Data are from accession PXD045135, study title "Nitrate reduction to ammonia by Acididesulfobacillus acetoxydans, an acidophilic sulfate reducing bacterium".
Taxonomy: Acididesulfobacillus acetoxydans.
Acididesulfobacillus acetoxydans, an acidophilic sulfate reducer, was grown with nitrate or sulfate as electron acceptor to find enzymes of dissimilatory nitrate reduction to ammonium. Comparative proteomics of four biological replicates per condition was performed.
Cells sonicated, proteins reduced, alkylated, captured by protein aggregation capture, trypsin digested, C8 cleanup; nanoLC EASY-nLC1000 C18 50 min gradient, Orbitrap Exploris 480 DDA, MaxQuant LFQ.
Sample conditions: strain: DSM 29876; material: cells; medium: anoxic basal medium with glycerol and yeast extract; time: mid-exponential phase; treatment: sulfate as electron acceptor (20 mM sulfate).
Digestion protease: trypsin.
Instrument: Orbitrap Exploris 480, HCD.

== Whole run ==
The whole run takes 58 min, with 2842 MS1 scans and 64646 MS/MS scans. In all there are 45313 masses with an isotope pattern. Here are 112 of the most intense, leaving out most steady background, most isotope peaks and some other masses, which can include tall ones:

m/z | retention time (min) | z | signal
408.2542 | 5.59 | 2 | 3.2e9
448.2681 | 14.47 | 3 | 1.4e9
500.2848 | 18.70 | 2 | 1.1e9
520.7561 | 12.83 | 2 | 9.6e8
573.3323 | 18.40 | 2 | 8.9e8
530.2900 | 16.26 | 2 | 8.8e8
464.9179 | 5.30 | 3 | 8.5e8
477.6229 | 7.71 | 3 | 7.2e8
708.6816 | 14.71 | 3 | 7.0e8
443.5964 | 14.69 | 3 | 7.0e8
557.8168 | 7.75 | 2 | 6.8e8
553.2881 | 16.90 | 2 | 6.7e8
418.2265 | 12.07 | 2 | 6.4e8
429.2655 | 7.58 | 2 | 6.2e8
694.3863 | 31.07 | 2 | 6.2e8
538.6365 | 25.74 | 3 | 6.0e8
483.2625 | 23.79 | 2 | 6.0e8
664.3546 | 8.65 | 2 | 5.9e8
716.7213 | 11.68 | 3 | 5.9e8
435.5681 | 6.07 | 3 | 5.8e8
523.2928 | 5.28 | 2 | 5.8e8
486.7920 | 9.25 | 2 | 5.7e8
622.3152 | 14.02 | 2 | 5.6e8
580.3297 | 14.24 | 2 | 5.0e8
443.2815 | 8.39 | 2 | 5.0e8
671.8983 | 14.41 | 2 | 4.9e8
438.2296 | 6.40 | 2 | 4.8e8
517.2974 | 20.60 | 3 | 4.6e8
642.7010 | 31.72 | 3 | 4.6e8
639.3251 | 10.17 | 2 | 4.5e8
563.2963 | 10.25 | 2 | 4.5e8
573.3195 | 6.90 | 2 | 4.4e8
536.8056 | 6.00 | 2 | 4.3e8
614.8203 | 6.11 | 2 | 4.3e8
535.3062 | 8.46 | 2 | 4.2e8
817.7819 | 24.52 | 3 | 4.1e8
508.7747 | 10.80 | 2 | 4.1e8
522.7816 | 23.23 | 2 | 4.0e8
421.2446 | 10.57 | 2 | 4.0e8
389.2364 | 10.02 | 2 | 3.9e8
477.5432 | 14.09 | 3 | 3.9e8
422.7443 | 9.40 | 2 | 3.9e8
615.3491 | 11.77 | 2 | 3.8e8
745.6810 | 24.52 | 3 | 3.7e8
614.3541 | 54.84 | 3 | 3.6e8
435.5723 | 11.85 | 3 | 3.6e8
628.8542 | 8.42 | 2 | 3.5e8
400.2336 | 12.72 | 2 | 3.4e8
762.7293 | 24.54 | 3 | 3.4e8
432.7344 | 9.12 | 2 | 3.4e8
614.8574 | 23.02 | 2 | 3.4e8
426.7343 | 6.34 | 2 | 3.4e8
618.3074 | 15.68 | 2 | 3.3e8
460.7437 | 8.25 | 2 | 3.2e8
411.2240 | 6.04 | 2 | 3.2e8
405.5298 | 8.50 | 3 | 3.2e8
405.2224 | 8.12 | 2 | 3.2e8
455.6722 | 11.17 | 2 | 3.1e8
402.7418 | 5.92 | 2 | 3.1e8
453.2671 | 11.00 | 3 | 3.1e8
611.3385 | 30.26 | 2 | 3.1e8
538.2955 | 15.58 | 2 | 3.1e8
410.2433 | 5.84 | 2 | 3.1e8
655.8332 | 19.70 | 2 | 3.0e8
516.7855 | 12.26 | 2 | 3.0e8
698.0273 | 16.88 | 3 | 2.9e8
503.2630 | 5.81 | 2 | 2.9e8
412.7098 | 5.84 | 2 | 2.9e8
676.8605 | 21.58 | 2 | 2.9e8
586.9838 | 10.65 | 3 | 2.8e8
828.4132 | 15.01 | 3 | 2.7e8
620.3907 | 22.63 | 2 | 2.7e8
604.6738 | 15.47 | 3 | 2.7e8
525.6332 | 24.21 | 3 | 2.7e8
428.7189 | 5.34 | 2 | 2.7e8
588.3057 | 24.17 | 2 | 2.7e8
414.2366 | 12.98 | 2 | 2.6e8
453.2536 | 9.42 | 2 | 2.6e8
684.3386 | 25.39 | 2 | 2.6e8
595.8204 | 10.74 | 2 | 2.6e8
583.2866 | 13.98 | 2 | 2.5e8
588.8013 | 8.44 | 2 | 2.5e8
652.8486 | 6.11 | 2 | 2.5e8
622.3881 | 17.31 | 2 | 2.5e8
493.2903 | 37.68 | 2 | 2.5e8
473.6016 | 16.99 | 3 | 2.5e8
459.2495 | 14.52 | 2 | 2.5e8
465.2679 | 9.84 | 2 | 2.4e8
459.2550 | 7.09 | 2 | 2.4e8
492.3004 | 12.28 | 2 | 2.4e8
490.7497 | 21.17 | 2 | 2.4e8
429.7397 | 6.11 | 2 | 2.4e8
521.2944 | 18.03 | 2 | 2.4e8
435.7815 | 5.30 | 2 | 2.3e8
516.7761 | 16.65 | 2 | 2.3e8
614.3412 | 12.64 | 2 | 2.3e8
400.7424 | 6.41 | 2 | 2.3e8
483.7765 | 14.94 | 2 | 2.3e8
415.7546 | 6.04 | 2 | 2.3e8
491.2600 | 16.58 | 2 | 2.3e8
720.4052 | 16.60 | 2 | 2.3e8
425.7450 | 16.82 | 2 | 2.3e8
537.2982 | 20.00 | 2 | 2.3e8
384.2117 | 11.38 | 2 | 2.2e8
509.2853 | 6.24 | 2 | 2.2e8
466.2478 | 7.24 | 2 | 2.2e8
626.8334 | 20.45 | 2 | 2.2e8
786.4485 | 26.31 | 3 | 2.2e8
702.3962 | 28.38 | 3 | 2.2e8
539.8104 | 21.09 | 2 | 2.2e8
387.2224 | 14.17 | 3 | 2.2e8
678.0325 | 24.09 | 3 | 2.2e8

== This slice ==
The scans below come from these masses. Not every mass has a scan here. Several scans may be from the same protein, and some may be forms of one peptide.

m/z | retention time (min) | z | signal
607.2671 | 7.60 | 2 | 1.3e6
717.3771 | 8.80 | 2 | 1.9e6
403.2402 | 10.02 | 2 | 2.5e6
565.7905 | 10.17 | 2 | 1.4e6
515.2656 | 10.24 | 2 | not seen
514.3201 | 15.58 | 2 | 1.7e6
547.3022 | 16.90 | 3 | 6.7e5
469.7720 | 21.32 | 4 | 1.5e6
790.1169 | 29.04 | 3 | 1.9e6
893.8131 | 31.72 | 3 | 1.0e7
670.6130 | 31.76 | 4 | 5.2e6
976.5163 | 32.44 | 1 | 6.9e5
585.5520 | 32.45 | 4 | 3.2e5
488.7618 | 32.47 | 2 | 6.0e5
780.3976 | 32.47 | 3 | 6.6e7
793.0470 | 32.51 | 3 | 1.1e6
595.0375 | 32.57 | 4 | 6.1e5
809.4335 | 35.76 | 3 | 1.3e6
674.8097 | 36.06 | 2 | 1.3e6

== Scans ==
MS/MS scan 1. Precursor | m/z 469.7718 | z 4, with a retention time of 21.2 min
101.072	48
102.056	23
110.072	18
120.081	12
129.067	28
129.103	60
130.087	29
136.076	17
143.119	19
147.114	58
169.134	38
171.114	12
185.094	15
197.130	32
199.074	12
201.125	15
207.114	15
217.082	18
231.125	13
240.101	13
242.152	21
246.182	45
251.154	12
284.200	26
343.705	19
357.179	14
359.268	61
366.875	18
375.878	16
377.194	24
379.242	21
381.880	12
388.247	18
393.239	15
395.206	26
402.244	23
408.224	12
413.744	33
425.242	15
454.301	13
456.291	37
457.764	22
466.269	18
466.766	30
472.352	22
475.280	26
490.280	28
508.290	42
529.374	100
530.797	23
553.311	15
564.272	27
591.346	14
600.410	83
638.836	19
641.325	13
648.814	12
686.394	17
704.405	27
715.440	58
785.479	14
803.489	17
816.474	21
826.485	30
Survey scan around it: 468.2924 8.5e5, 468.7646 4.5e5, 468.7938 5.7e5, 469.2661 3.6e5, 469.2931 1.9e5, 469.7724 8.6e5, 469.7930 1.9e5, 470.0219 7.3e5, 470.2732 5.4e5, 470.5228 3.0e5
Interpretation: EKHIPVVEQTDAGLLVK
Certainty: 99%
Alternative assignments: none
Peaks accounted for: 101.072: Imm-Q | 102.056: a1 | 110.072: Imm-H | 129.067: internal AG | 129.103: y1-H2O | 130.087: y1-NH3 | 143.119: internal GL-CO | 147.114: y1 | 169.134: internal PV-CO | 171.114: internal GL | 197.130: internal PV | 199.074: internal TD-H2O | 217.082: internal TD | 242.152: internal AGL | 246.182: y2 | 251.154: internal HI | 284.200: internal GLL | 343.705: b6-H2O++ | 357.179: internal VEQ | 359.268: y3 | 377.194: b3-H2O | 393.239: b7-H2O++ | 395.206: b3 | 402.244: b7++ | 425.242: internal PVVE | 457.764: b8-H2O++ | 466.766: b8++ | 472.352: y4 | 490.280: b4-H2O | 508.290: b4 | 529.374: y5 | 530.797: b9++ | 600.410: y6 | 638.836: b11++ | 686.394: b6-H2O | 704.405: b6 | 715.440: y7 | 785.479: b7-H2O | 803.489: b7

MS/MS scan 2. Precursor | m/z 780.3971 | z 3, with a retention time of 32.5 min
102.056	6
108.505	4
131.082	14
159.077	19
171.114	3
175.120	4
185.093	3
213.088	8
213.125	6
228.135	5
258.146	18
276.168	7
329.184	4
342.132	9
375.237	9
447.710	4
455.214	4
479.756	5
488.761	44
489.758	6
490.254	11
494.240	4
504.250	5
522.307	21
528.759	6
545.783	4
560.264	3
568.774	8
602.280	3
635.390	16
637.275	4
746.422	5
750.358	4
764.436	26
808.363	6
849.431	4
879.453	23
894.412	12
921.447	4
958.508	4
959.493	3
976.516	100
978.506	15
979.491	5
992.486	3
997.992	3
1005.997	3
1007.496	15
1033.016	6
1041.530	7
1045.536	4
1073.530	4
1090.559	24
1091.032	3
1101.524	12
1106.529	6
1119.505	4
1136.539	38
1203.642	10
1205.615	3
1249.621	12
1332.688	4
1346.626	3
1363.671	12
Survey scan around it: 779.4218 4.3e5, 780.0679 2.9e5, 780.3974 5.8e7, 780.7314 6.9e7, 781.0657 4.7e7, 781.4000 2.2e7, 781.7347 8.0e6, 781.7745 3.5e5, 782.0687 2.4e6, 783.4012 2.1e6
Interpretation: SAVANAEHNLELNPDELFVTR
Certainty: 99%
Alternative assignments: none
Peaks accounted for: 102.056: Imm-E | 131.082: a2 | 159.077: b2 | 171.114: internal AV | 175.120: y1 | 185.093: internal PD-CO | 213.088: internal PD | 228.135: internal NL | 258.146: b3 | 276.168: y2 | 329.184: b4 | 342.132: internal PDE | 375.237: y3 | 447.710: b9++ | 455.214: internal PDEL | 479.756: y8-H2O++ | 488.761: y8++ | 494.240: internal EHNL | 504.250: b10++ | 522.307: y4 | 545.783: y9++ | 560.264: b11-NH3++ | 568.774: b11++ | 635.390: y5 | 746.422: y6-H2O | 764.436: y6 | 894.412: b9 | 958.508: y8-H2O | 959.493: y8-NH3 | 976.516: y8 | 1005.997: y17++ | 1007.496: b10 | 1033.016: y18-NH3++ | 1041.530: y18++ | 1073.530: y9-NH3 | 1090.559: y9 | 1119.505: b11-NH3 | 1136.539: b11 | 1203.642: y10 | 1249.621: b12 | 1332.688: y11 | 1363.671: b13

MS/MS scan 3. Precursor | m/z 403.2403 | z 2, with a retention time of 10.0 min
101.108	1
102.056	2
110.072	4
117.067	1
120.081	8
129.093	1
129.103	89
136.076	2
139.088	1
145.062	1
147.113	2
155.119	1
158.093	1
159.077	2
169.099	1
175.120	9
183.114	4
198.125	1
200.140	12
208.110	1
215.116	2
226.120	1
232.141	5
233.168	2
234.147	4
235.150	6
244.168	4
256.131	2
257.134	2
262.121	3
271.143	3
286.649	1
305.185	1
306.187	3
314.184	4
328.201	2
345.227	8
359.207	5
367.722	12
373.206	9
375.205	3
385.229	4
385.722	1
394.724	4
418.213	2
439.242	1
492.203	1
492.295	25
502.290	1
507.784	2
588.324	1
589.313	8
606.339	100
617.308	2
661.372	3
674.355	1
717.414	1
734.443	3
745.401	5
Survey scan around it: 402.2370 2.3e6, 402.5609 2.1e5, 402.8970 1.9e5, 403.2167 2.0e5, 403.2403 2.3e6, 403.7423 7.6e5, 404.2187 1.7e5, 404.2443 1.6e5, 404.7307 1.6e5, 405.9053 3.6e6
Interpretation: AKNFLGR
Certainty: 99%
Alternative assignments: none
Peaks accounted for: 101.108: Imm-K | 120.081: Imm-F | 158.093: y1-NH3 | 175.120: y1 | 183.114: b2-NH3 | 200.140: b2 | 215.116: y2-NH3 | 232.141: y2 | 262.121: internal NF | 314.184: b3 | 328.201: y3-NH3 | 345.227: y3 | 359.207: y6-NH3++ | 367.722: y6++ | 375.205: internal NFL | 394.724: p-NH3++ | 492.295: y4 | 589.313: y5-NH3 | 606.339: y5 | 717.414: y6-NH3 | 734.443: y6

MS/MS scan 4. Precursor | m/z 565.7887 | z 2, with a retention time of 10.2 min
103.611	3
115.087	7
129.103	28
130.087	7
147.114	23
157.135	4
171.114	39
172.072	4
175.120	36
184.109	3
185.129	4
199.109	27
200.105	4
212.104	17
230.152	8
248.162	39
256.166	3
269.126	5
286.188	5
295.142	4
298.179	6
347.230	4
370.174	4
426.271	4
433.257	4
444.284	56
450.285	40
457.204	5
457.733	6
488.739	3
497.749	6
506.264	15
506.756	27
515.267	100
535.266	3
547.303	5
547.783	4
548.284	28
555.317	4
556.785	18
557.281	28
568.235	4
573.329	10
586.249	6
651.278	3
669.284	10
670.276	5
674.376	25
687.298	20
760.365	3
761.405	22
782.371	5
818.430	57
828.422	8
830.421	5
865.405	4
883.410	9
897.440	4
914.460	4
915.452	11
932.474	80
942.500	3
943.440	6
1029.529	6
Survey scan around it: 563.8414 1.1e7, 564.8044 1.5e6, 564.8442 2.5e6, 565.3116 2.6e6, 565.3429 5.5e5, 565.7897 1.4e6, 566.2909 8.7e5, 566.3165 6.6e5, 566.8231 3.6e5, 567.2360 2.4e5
Interpretation: TPNGSTEPVTK
Certainty: 99%
Alternative assignments: none
Peaks accounted for: 129.103: y1-H2O | 130.087: y1-NH3 | 147.114: y1 | 171.114: a2 | 172.072: internal NG | 184.109: internal PN-CO | 199.109: b2 | 212.104: internal PN | 230.152: y2-H2O | 248.162: y2 | 269.126: internal PNG | 295.142: b3-H2O | 298.179: internal PVT | 347.230: y3 | 370.174: b4 | 426.271: y4-H2O | 444.284: y4 | 457.204: b5 | 457.733: y9-H2O++ | 506.264: y10-H2O++ | 506.756: y10-NH3++ | 515.267: y10++ | 555.317: y5-H2O | 556.785: p-H2O++ | 557.281: p-NH3++ | 573.329: y5 | 586.249: internal PNGSTE | 669.284: b7-H2O | 670.276: b7-NH3 | 674.376: y6 | 687.298: b7 | 761.405: y7 | 818.430: y8 | 865.405: b9-H2O | 914.460: y9-H2O | 915.452: y9-NH3 | 932.474: y9 | 1029.529: y10

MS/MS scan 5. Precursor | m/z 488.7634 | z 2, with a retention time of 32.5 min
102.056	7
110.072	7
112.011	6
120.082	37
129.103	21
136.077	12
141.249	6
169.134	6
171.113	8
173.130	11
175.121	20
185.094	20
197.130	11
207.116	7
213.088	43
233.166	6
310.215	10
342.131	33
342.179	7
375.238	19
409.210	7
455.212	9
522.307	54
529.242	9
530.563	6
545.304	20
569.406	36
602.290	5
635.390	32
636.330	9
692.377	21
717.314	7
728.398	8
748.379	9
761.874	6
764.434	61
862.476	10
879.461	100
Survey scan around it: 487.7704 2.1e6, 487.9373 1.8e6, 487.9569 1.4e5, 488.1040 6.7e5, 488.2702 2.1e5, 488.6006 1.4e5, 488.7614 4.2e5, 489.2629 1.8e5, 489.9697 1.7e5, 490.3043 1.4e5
Against scan 2, the neutral mass is about 1362.66 Da lighter. The two peak together, so the shorter may have broken off the longer in the ion source. Recurring here: scan 2's y1, y3, y4, y5 and y6.
Interpretation: PDELFVTR
Certainty: 99%
Alternative assignments: none
Peaks accounted for: 102.056: Imm-E | 120.082: Imm-F | 175.121: y1 | 185.094: a2 | 213.088: b2 | 342.131: b3 | 375.238: y3 | 455.212: b4 | 522.307: y4 | 602.290: b5 | 635.390: y5 | 764.434: y6 | 879.461: y7

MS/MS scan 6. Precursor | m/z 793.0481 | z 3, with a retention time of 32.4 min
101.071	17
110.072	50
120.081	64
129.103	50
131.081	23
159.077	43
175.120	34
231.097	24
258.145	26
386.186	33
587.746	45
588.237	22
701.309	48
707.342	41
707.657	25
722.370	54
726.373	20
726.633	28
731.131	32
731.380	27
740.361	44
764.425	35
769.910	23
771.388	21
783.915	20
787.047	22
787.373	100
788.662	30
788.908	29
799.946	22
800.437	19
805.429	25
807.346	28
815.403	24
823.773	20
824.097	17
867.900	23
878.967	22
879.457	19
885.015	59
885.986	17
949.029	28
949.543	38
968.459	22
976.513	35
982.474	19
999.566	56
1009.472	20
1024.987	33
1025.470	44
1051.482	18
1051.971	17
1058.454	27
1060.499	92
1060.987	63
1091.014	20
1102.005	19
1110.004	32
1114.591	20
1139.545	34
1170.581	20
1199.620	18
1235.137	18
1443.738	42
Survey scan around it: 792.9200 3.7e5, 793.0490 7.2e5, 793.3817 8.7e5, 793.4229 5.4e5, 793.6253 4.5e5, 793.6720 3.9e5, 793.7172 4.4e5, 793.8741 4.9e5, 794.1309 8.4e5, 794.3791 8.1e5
Compared with scan 2, the neutral mass is about 37.95 Da heavier. Shared peaks include scan 2's b2, b3, y1, y6 and y8. Moved by the same mass, divided by the ion's charge: scan 2's b11++ to 587.746, y17++ to 1024.987, y18++ to 1060.499.
Interpretation: SAVANAEHNLELNPDELFVTR with a calcium ion in place of two protons (+37.947 Da); the site is not settled
Certainty: 90%
Alternative assignments: none
Peaks accounted for: 110.072: Imm-H | 120.081: Imm-F | 131.081: a2 | 159.077: b2 | 175.120: y1 | 258.145: b3 | 587.746: b11++ | 701.309: b13++ | 764.425: y6 | 787.047: p-H2O+++ | 787.373: p-NH3+++ | 807.346: b15++ | 867.900: y14++ | 879.457: y7 | 976.513: y8 | 1024.987: y17++ | 1051.482: b19++ | 1051.971: y18-NH3++ | 1060.499: y18++ | 1102.005: b20++

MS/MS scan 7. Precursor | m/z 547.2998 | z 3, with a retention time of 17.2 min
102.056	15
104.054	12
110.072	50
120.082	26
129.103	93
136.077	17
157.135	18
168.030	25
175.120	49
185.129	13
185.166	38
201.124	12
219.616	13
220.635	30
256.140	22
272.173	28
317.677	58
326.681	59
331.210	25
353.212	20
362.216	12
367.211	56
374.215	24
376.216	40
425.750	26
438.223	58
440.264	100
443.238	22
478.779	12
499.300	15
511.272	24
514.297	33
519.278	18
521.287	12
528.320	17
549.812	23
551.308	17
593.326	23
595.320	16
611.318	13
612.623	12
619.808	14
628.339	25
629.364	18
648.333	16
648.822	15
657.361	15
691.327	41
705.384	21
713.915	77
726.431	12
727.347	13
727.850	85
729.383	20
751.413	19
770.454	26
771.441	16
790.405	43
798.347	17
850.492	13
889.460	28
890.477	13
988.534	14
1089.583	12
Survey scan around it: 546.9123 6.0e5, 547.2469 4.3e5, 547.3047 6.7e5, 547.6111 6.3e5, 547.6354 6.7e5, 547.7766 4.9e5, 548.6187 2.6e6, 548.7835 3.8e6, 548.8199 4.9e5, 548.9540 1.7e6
Interpretation: RGSHITVVVGDKKED
Certainty: 99%
Alternative assignments: none
Peaks accounted for: 102.056: Imm-E | 110.072: Imm-H | 219.616: b4++ | 317.677: b6-H2O++ | 326.681: b6++ | 367.211: b7-H2O++ | 376.216: b7++ | 425.750: b8++ | 438.223: b4 | 519.278: y4 | 551.308: b5 | 593.326: y11-NH3++ | 691.327: y6 | 751.413: b7 | 790.405: y7 | 850.492: b8 | 889.460: y8 | 988.534: y9 | 1089.583: y10

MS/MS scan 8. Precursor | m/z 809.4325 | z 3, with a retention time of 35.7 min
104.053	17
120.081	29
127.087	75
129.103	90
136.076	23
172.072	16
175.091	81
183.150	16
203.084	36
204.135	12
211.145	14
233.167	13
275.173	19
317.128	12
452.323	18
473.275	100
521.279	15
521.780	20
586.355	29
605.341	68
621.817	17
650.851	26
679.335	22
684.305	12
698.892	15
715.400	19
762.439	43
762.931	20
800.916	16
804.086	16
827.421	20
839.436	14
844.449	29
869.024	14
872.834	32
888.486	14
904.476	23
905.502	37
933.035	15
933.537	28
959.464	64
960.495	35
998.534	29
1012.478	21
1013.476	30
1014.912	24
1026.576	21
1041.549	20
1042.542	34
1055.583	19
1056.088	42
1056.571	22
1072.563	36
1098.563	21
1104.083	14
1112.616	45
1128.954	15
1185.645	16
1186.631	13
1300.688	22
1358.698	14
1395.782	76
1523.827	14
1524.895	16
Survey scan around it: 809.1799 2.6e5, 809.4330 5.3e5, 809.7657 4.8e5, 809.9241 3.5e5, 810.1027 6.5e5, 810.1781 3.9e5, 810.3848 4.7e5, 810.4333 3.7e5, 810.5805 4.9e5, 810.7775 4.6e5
Interpretation: AMNGGMELVKPLLLDEELPTAGK
Certainty: 99%
Alternative assignments: none
Peaks accounted for: 104.053: Imm-M | 129.103: y1-H2O | 172.072: internal NG | 175.091: a2 | 183.150: internal PL-CO | 203.084: b2 | 204.135: y2 | 211.145: internal PL | 275.173: y3 | 317.128: b3 | 452.323: internal KPLL | 473.275: y5 | 586.355: y6 | 715.400: y7 | 762.439: y14++ | 827.421: y8-NH3 | 844.449: y8 | 933.035: y17++ | 933.537: y17++ 13C | 959.464: y9 | 1013.476: b10-H2O | 1055.583: y20++ | 1056.088: y20++ 13C | 1072.563: y10 | 1104.083: y21-NH3++ | 1112.616: y21++ | 1185.645: y11 | 1395.782: y13

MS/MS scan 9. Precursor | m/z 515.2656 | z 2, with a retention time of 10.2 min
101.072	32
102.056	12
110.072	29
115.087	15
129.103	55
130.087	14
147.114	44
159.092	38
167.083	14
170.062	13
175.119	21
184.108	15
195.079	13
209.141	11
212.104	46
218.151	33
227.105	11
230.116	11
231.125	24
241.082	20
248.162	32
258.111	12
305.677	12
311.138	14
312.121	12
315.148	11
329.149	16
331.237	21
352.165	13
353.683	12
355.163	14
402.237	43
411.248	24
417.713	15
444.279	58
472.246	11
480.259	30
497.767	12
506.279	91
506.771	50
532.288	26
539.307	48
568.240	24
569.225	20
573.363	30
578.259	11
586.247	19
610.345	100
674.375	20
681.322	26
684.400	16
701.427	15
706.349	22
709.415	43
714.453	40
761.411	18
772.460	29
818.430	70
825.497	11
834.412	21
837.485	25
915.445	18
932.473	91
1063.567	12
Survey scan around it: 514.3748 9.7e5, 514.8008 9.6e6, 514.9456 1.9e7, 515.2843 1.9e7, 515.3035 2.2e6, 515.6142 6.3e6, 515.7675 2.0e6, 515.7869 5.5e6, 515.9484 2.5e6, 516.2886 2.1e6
Against scan 4, the neutral mass is about 101.05 Da lighter. Recurring here: that scan's y1, y2, y6, y7, y8 and y9. Shifted by that mass: that scan's b7 to 586.247 (b6 here).
Interpretation: PNGSTEPVTK
Certainty: 99%
Alternative assignments: none
Peaks accounted for: 102.056: Imm-E | 129.103: y1-H2O | 130.087: y1-NH3 | 147.114: y1 | 184.108: a2 | 195.079: b2-NH3 | 212.104: b2 | 248.162: y2 | 568.240: b6-H2O | 569.225: b6-NH3 | 586.247: b6 | 674.375: y6 | 761.411: y7 | 818.430: y8 | 915.445: y9-NH3 | 932.473: y9

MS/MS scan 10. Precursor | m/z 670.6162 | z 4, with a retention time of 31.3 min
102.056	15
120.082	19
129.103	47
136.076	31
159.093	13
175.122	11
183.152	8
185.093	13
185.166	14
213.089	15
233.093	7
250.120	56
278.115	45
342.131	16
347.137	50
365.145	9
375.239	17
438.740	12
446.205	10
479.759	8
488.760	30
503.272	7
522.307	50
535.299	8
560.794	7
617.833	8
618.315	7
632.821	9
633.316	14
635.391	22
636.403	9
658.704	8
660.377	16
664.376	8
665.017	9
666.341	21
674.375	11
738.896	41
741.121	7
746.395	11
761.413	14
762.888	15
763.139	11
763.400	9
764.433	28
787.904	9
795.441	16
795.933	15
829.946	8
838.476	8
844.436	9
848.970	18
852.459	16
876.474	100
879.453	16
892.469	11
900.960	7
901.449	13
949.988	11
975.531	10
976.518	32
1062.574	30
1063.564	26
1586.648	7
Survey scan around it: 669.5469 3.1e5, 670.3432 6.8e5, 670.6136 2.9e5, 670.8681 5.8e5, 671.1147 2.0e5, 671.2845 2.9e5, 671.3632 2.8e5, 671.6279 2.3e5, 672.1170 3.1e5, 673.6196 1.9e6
Against scan 2, this peptide measures about 340.27 Da heavier. Recurring here: scan 2's y1, y3, y4, y5, y6, y8 and y8++. Shifted by that mass, divided by the ion's charge: that scan's b9++ to 617.833 (b12++ here), b10++ to 674.375 (b13++ here), b11++ to 738.896 (b14++ here).
Interpretation: VLKSAVANAEHNLELNPDELFVTR
Certainty: 90%
Alternative assignments: none
Peaks accounted for: 102.056: Imm-E | 120.082: Imm-F | 175.122: y1 | 185.166: a2 | 342.131: internal PDE | 375.239: y3 | 479.759: y8-H2O++ | 488.760: y8++ | 522.307: y4 | 617.833: b12++ | 635.391: y5 | 674.375: b13++ | 738.896: b14++ | 764.433: y6 | 795.441: b15++ | 852.459: b16++ | 879.453: y7 | 892.469: b17-NH3++ | 949.988: b18-NH3++ | 976.518: y8

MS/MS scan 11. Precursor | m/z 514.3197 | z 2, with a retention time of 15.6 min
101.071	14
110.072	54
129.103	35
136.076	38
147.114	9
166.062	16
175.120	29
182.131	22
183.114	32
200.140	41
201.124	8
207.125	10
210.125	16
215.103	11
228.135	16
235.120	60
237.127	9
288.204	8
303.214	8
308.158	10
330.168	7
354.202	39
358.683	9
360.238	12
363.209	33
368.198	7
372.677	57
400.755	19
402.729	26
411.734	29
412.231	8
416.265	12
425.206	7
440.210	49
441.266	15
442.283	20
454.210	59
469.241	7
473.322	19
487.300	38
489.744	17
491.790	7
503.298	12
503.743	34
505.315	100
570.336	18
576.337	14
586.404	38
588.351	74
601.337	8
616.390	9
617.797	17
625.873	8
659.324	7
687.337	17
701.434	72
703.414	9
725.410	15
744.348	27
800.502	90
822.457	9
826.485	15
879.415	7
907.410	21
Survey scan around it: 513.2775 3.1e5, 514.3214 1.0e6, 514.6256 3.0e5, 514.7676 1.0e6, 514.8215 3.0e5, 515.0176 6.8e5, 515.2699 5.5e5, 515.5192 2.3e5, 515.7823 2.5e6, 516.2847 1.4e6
Interpretation: QVVDLIRGK
Certainty: 99%
Alternative assignments: none
Peaks accounted for: 101.071: a1 | 129.103: y1-H2O | 147.114: y1 | 200.140: a2 | 210.125: b2-H2O | 228.135: b2 | 360.238: y3 | 400.755: y7++ | 425.206: b4-NH3 | 441.266: b8++ | 473.322: y4 | 505.315: p-H2O++ | 586.404: y5 | 701.434: y6 | 800.502: y7
Probable second peptide in the scan: TYREHGYVLDPHTAVAAR (4+, m/z 514.77): 175.120: y1 | 416.265: y4 | 487.300: y5 | 588.351: y6 | 725.410: y7 | 744.348: b6 | 822.457: y8 | 907.410: b7

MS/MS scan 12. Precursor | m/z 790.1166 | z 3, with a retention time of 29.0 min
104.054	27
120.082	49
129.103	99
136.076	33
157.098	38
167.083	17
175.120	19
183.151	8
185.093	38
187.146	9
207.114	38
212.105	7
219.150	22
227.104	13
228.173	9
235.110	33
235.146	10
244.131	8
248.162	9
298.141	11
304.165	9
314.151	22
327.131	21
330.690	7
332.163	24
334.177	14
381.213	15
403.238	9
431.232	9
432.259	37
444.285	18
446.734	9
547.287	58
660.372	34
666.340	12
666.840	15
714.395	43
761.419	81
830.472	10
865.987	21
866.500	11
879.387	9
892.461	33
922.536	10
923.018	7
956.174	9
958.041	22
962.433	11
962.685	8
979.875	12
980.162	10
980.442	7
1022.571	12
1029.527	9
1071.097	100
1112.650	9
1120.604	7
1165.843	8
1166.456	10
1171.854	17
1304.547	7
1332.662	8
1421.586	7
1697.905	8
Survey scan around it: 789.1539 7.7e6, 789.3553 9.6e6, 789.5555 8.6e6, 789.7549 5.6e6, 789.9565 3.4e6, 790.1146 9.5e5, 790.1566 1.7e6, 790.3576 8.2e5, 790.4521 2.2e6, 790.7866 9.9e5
Relative to scan 4, this peptide measures about 1237.77 Da heavier. Recurring here: scan 4's y2, y4, y7 and y10.
Interpretation: KVPEALAILRFTPNGSTEPVTK
Certainty: 90%
Alternative assignments: none
Peaks accounted for: 120.082: Imm-F | 129.103: y1-H2O | 228.173: b2 | 248.162: y2 | 298.141: internal PEA | 381.213: y7++ | 403.238: b8-NH3++ | 444.285: y4 | 714.395: y20+++ | 761.419: y7 | 830.472: y15++ | 865.987: y16++ | 922.536: y17++ | 958.041: y18++ | 1022.571: y19++ | 1029.527: y10 | 1071.097: y20++ | 1120.604: y21++

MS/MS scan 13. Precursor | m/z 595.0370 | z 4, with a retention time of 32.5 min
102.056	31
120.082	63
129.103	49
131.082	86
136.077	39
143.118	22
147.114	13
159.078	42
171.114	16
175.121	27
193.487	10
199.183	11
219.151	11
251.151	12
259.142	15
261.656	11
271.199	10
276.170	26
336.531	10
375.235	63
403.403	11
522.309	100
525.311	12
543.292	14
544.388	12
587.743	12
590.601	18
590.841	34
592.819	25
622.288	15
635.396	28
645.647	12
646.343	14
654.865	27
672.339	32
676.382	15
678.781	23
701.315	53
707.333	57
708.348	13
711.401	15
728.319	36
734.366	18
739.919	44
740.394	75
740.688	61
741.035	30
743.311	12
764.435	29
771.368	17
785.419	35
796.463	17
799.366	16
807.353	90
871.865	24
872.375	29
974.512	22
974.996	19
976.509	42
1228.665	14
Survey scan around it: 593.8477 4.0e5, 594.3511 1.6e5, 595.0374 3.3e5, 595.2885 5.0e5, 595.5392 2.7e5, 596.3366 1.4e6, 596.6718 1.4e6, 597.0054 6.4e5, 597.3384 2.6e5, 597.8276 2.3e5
Same neutral mass as scan 6, in a different charge state and at about the same time. The peaks in common include scan 6's b2, b11++, b13++, b15++, y1, y6 and y8.
Interpretation: SAVANAEHNLELNPDELFVTR with a calcium ion in place of two protons (+37.947 Da); the site is not settled
Certainty: 90%
Alternative assignments: none
Peaks accounted for: 102.056: Imm-E | 120.082: Imm-F | 131.082: a2 | 143.118: internal AV-CO | 159.078: b2 | 171.114: internal AV | 175.121: y1 | 259.142: y2-NH3 | 261.656: y4++ | 276.170: y2 | 375.235: y3 | 522.309: y4 | 587.743: b11++ | 635.396: y5 | 645.647: y16+++ | 701.315: b13++ | 707.333: y18+++ | 764.435: y6 | 799.366: y13++ | 807.353: b15++ | 871.865: b16++ | 976.509: y8

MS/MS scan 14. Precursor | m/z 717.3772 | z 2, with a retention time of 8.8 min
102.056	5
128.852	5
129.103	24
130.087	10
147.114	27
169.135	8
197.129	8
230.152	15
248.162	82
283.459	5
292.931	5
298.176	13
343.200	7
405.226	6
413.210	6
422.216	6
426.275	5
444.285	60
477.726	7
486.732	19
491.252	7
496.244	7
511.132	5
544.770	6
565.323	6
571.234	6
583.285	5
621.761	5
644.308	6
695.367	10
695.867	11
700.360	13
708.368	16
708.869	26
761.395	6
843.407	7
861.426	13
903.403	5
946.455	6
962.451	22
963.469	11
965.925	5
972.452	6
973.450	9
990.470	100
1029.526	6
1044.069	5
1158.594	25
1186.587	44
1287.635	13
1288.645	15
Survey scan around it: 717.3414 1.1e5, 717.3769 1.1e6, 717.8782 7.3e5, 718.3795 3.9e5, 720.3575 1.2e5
Compared with scan 4, the neutral mass is about 303.18 Da heavier. Shared peaks include that scan's y1, y2, y4 and y10. Moved by the same mass: that scan's b7 to 990.470 (b9 here).
Interpretation: RFTPNGSTEPVTK
Certainty: 99%
Alternative assignments: none
Peaks accounted for: 102.056: Imm-E | 129.103: y1-H2O | 130.087: y1-NH3 | 147.114: y1 | 169.135: internal PV-CO | 197.129: internal PV | 230.152: y2-H2O | 248.162: y2 | 298.176: internal PVT | 405.226: b3 | 422.216: b8-H2O++ | 426.275: y4-H2O | 444.285: y4 | 486.732: b9-H2O++ | 708.368: p-H2O++ | 708.869: p-NH3++ | 843.407: b8-H2O | 861.426: b8 | 972.452: b9-H2O | 973.450: b9-NH3 | 990.470: b9 | 1029.526: y10 | 1158.594: a11 | 1186.587: b11 | 1287.635: b12 | 1288.645: b12 13C

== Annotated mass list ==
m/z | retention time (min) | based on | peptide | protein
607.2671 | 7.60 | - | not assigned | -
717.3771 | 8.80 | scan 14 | RFTPNGSTEPVTK | rplV
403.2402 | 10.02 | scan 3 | AKNFLGR | Nitroreductase (A0A8S0WQ45)
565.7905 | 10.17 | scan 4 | TPNGSTEPVTK | rplV
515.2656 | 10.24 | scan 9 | PNGSTEPVTK | rplV
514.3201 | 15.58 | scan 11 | QVVDLIRGK | rplV
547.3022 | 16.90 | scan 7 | RGSHITVVVGDKKED | rplV
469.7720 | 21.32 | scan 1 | EKHIPVVEQTDAGLLVK | Desulfoferrodoxin (A0A8S0WEM5)
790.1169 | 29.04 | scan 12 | KVPEALAILRFTPNGSTEPVTK | rplV
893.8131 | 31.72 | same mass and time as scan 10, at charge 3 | VLKSAVANAEHNLELNPDELFVTR | rplV
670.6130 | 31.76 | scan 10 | VLKSAVANAEHNLELNPDELFVTR | rplV
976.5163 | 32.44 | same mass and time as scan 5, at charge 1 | PDELFVTR | rplV
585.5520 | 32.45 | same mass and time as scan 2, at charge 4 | SAVANAEHNLELNPDELFVTR | rplV
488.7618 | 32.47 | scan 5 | PDELFVTR | rplV
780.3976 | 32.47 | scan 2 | SAVANAEHNLELNPDELFVTR | rplV
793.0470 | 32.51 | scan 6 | SAVANAEHNLELNPDELFVTR with a calcium ion in place of two protons (+37.947 Da) (unlocalised) | rplV
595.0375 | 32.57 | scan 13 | SAVANAEHNLELNPDELFVTR with a calcium ion in place of two protons (+37.947 Da); the site is not settled | rplV
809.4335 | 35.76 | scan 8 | AMNGGMELVKPLLLDEELPTAGK | Dimethylamine corrinoid protein 1 (A0A8S0WWY6)
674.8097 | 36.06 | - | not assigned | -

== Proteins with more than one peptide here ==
- Scans 2, 4, 5, 6, 7, 9, 10, 11, 12, 13 and 14: 9 peptides of Large ribosomal subunit protein uL22 (rplV, A0A8S0XAN2). These scans cover residues 19-73 and 99-113 of its 113 residues.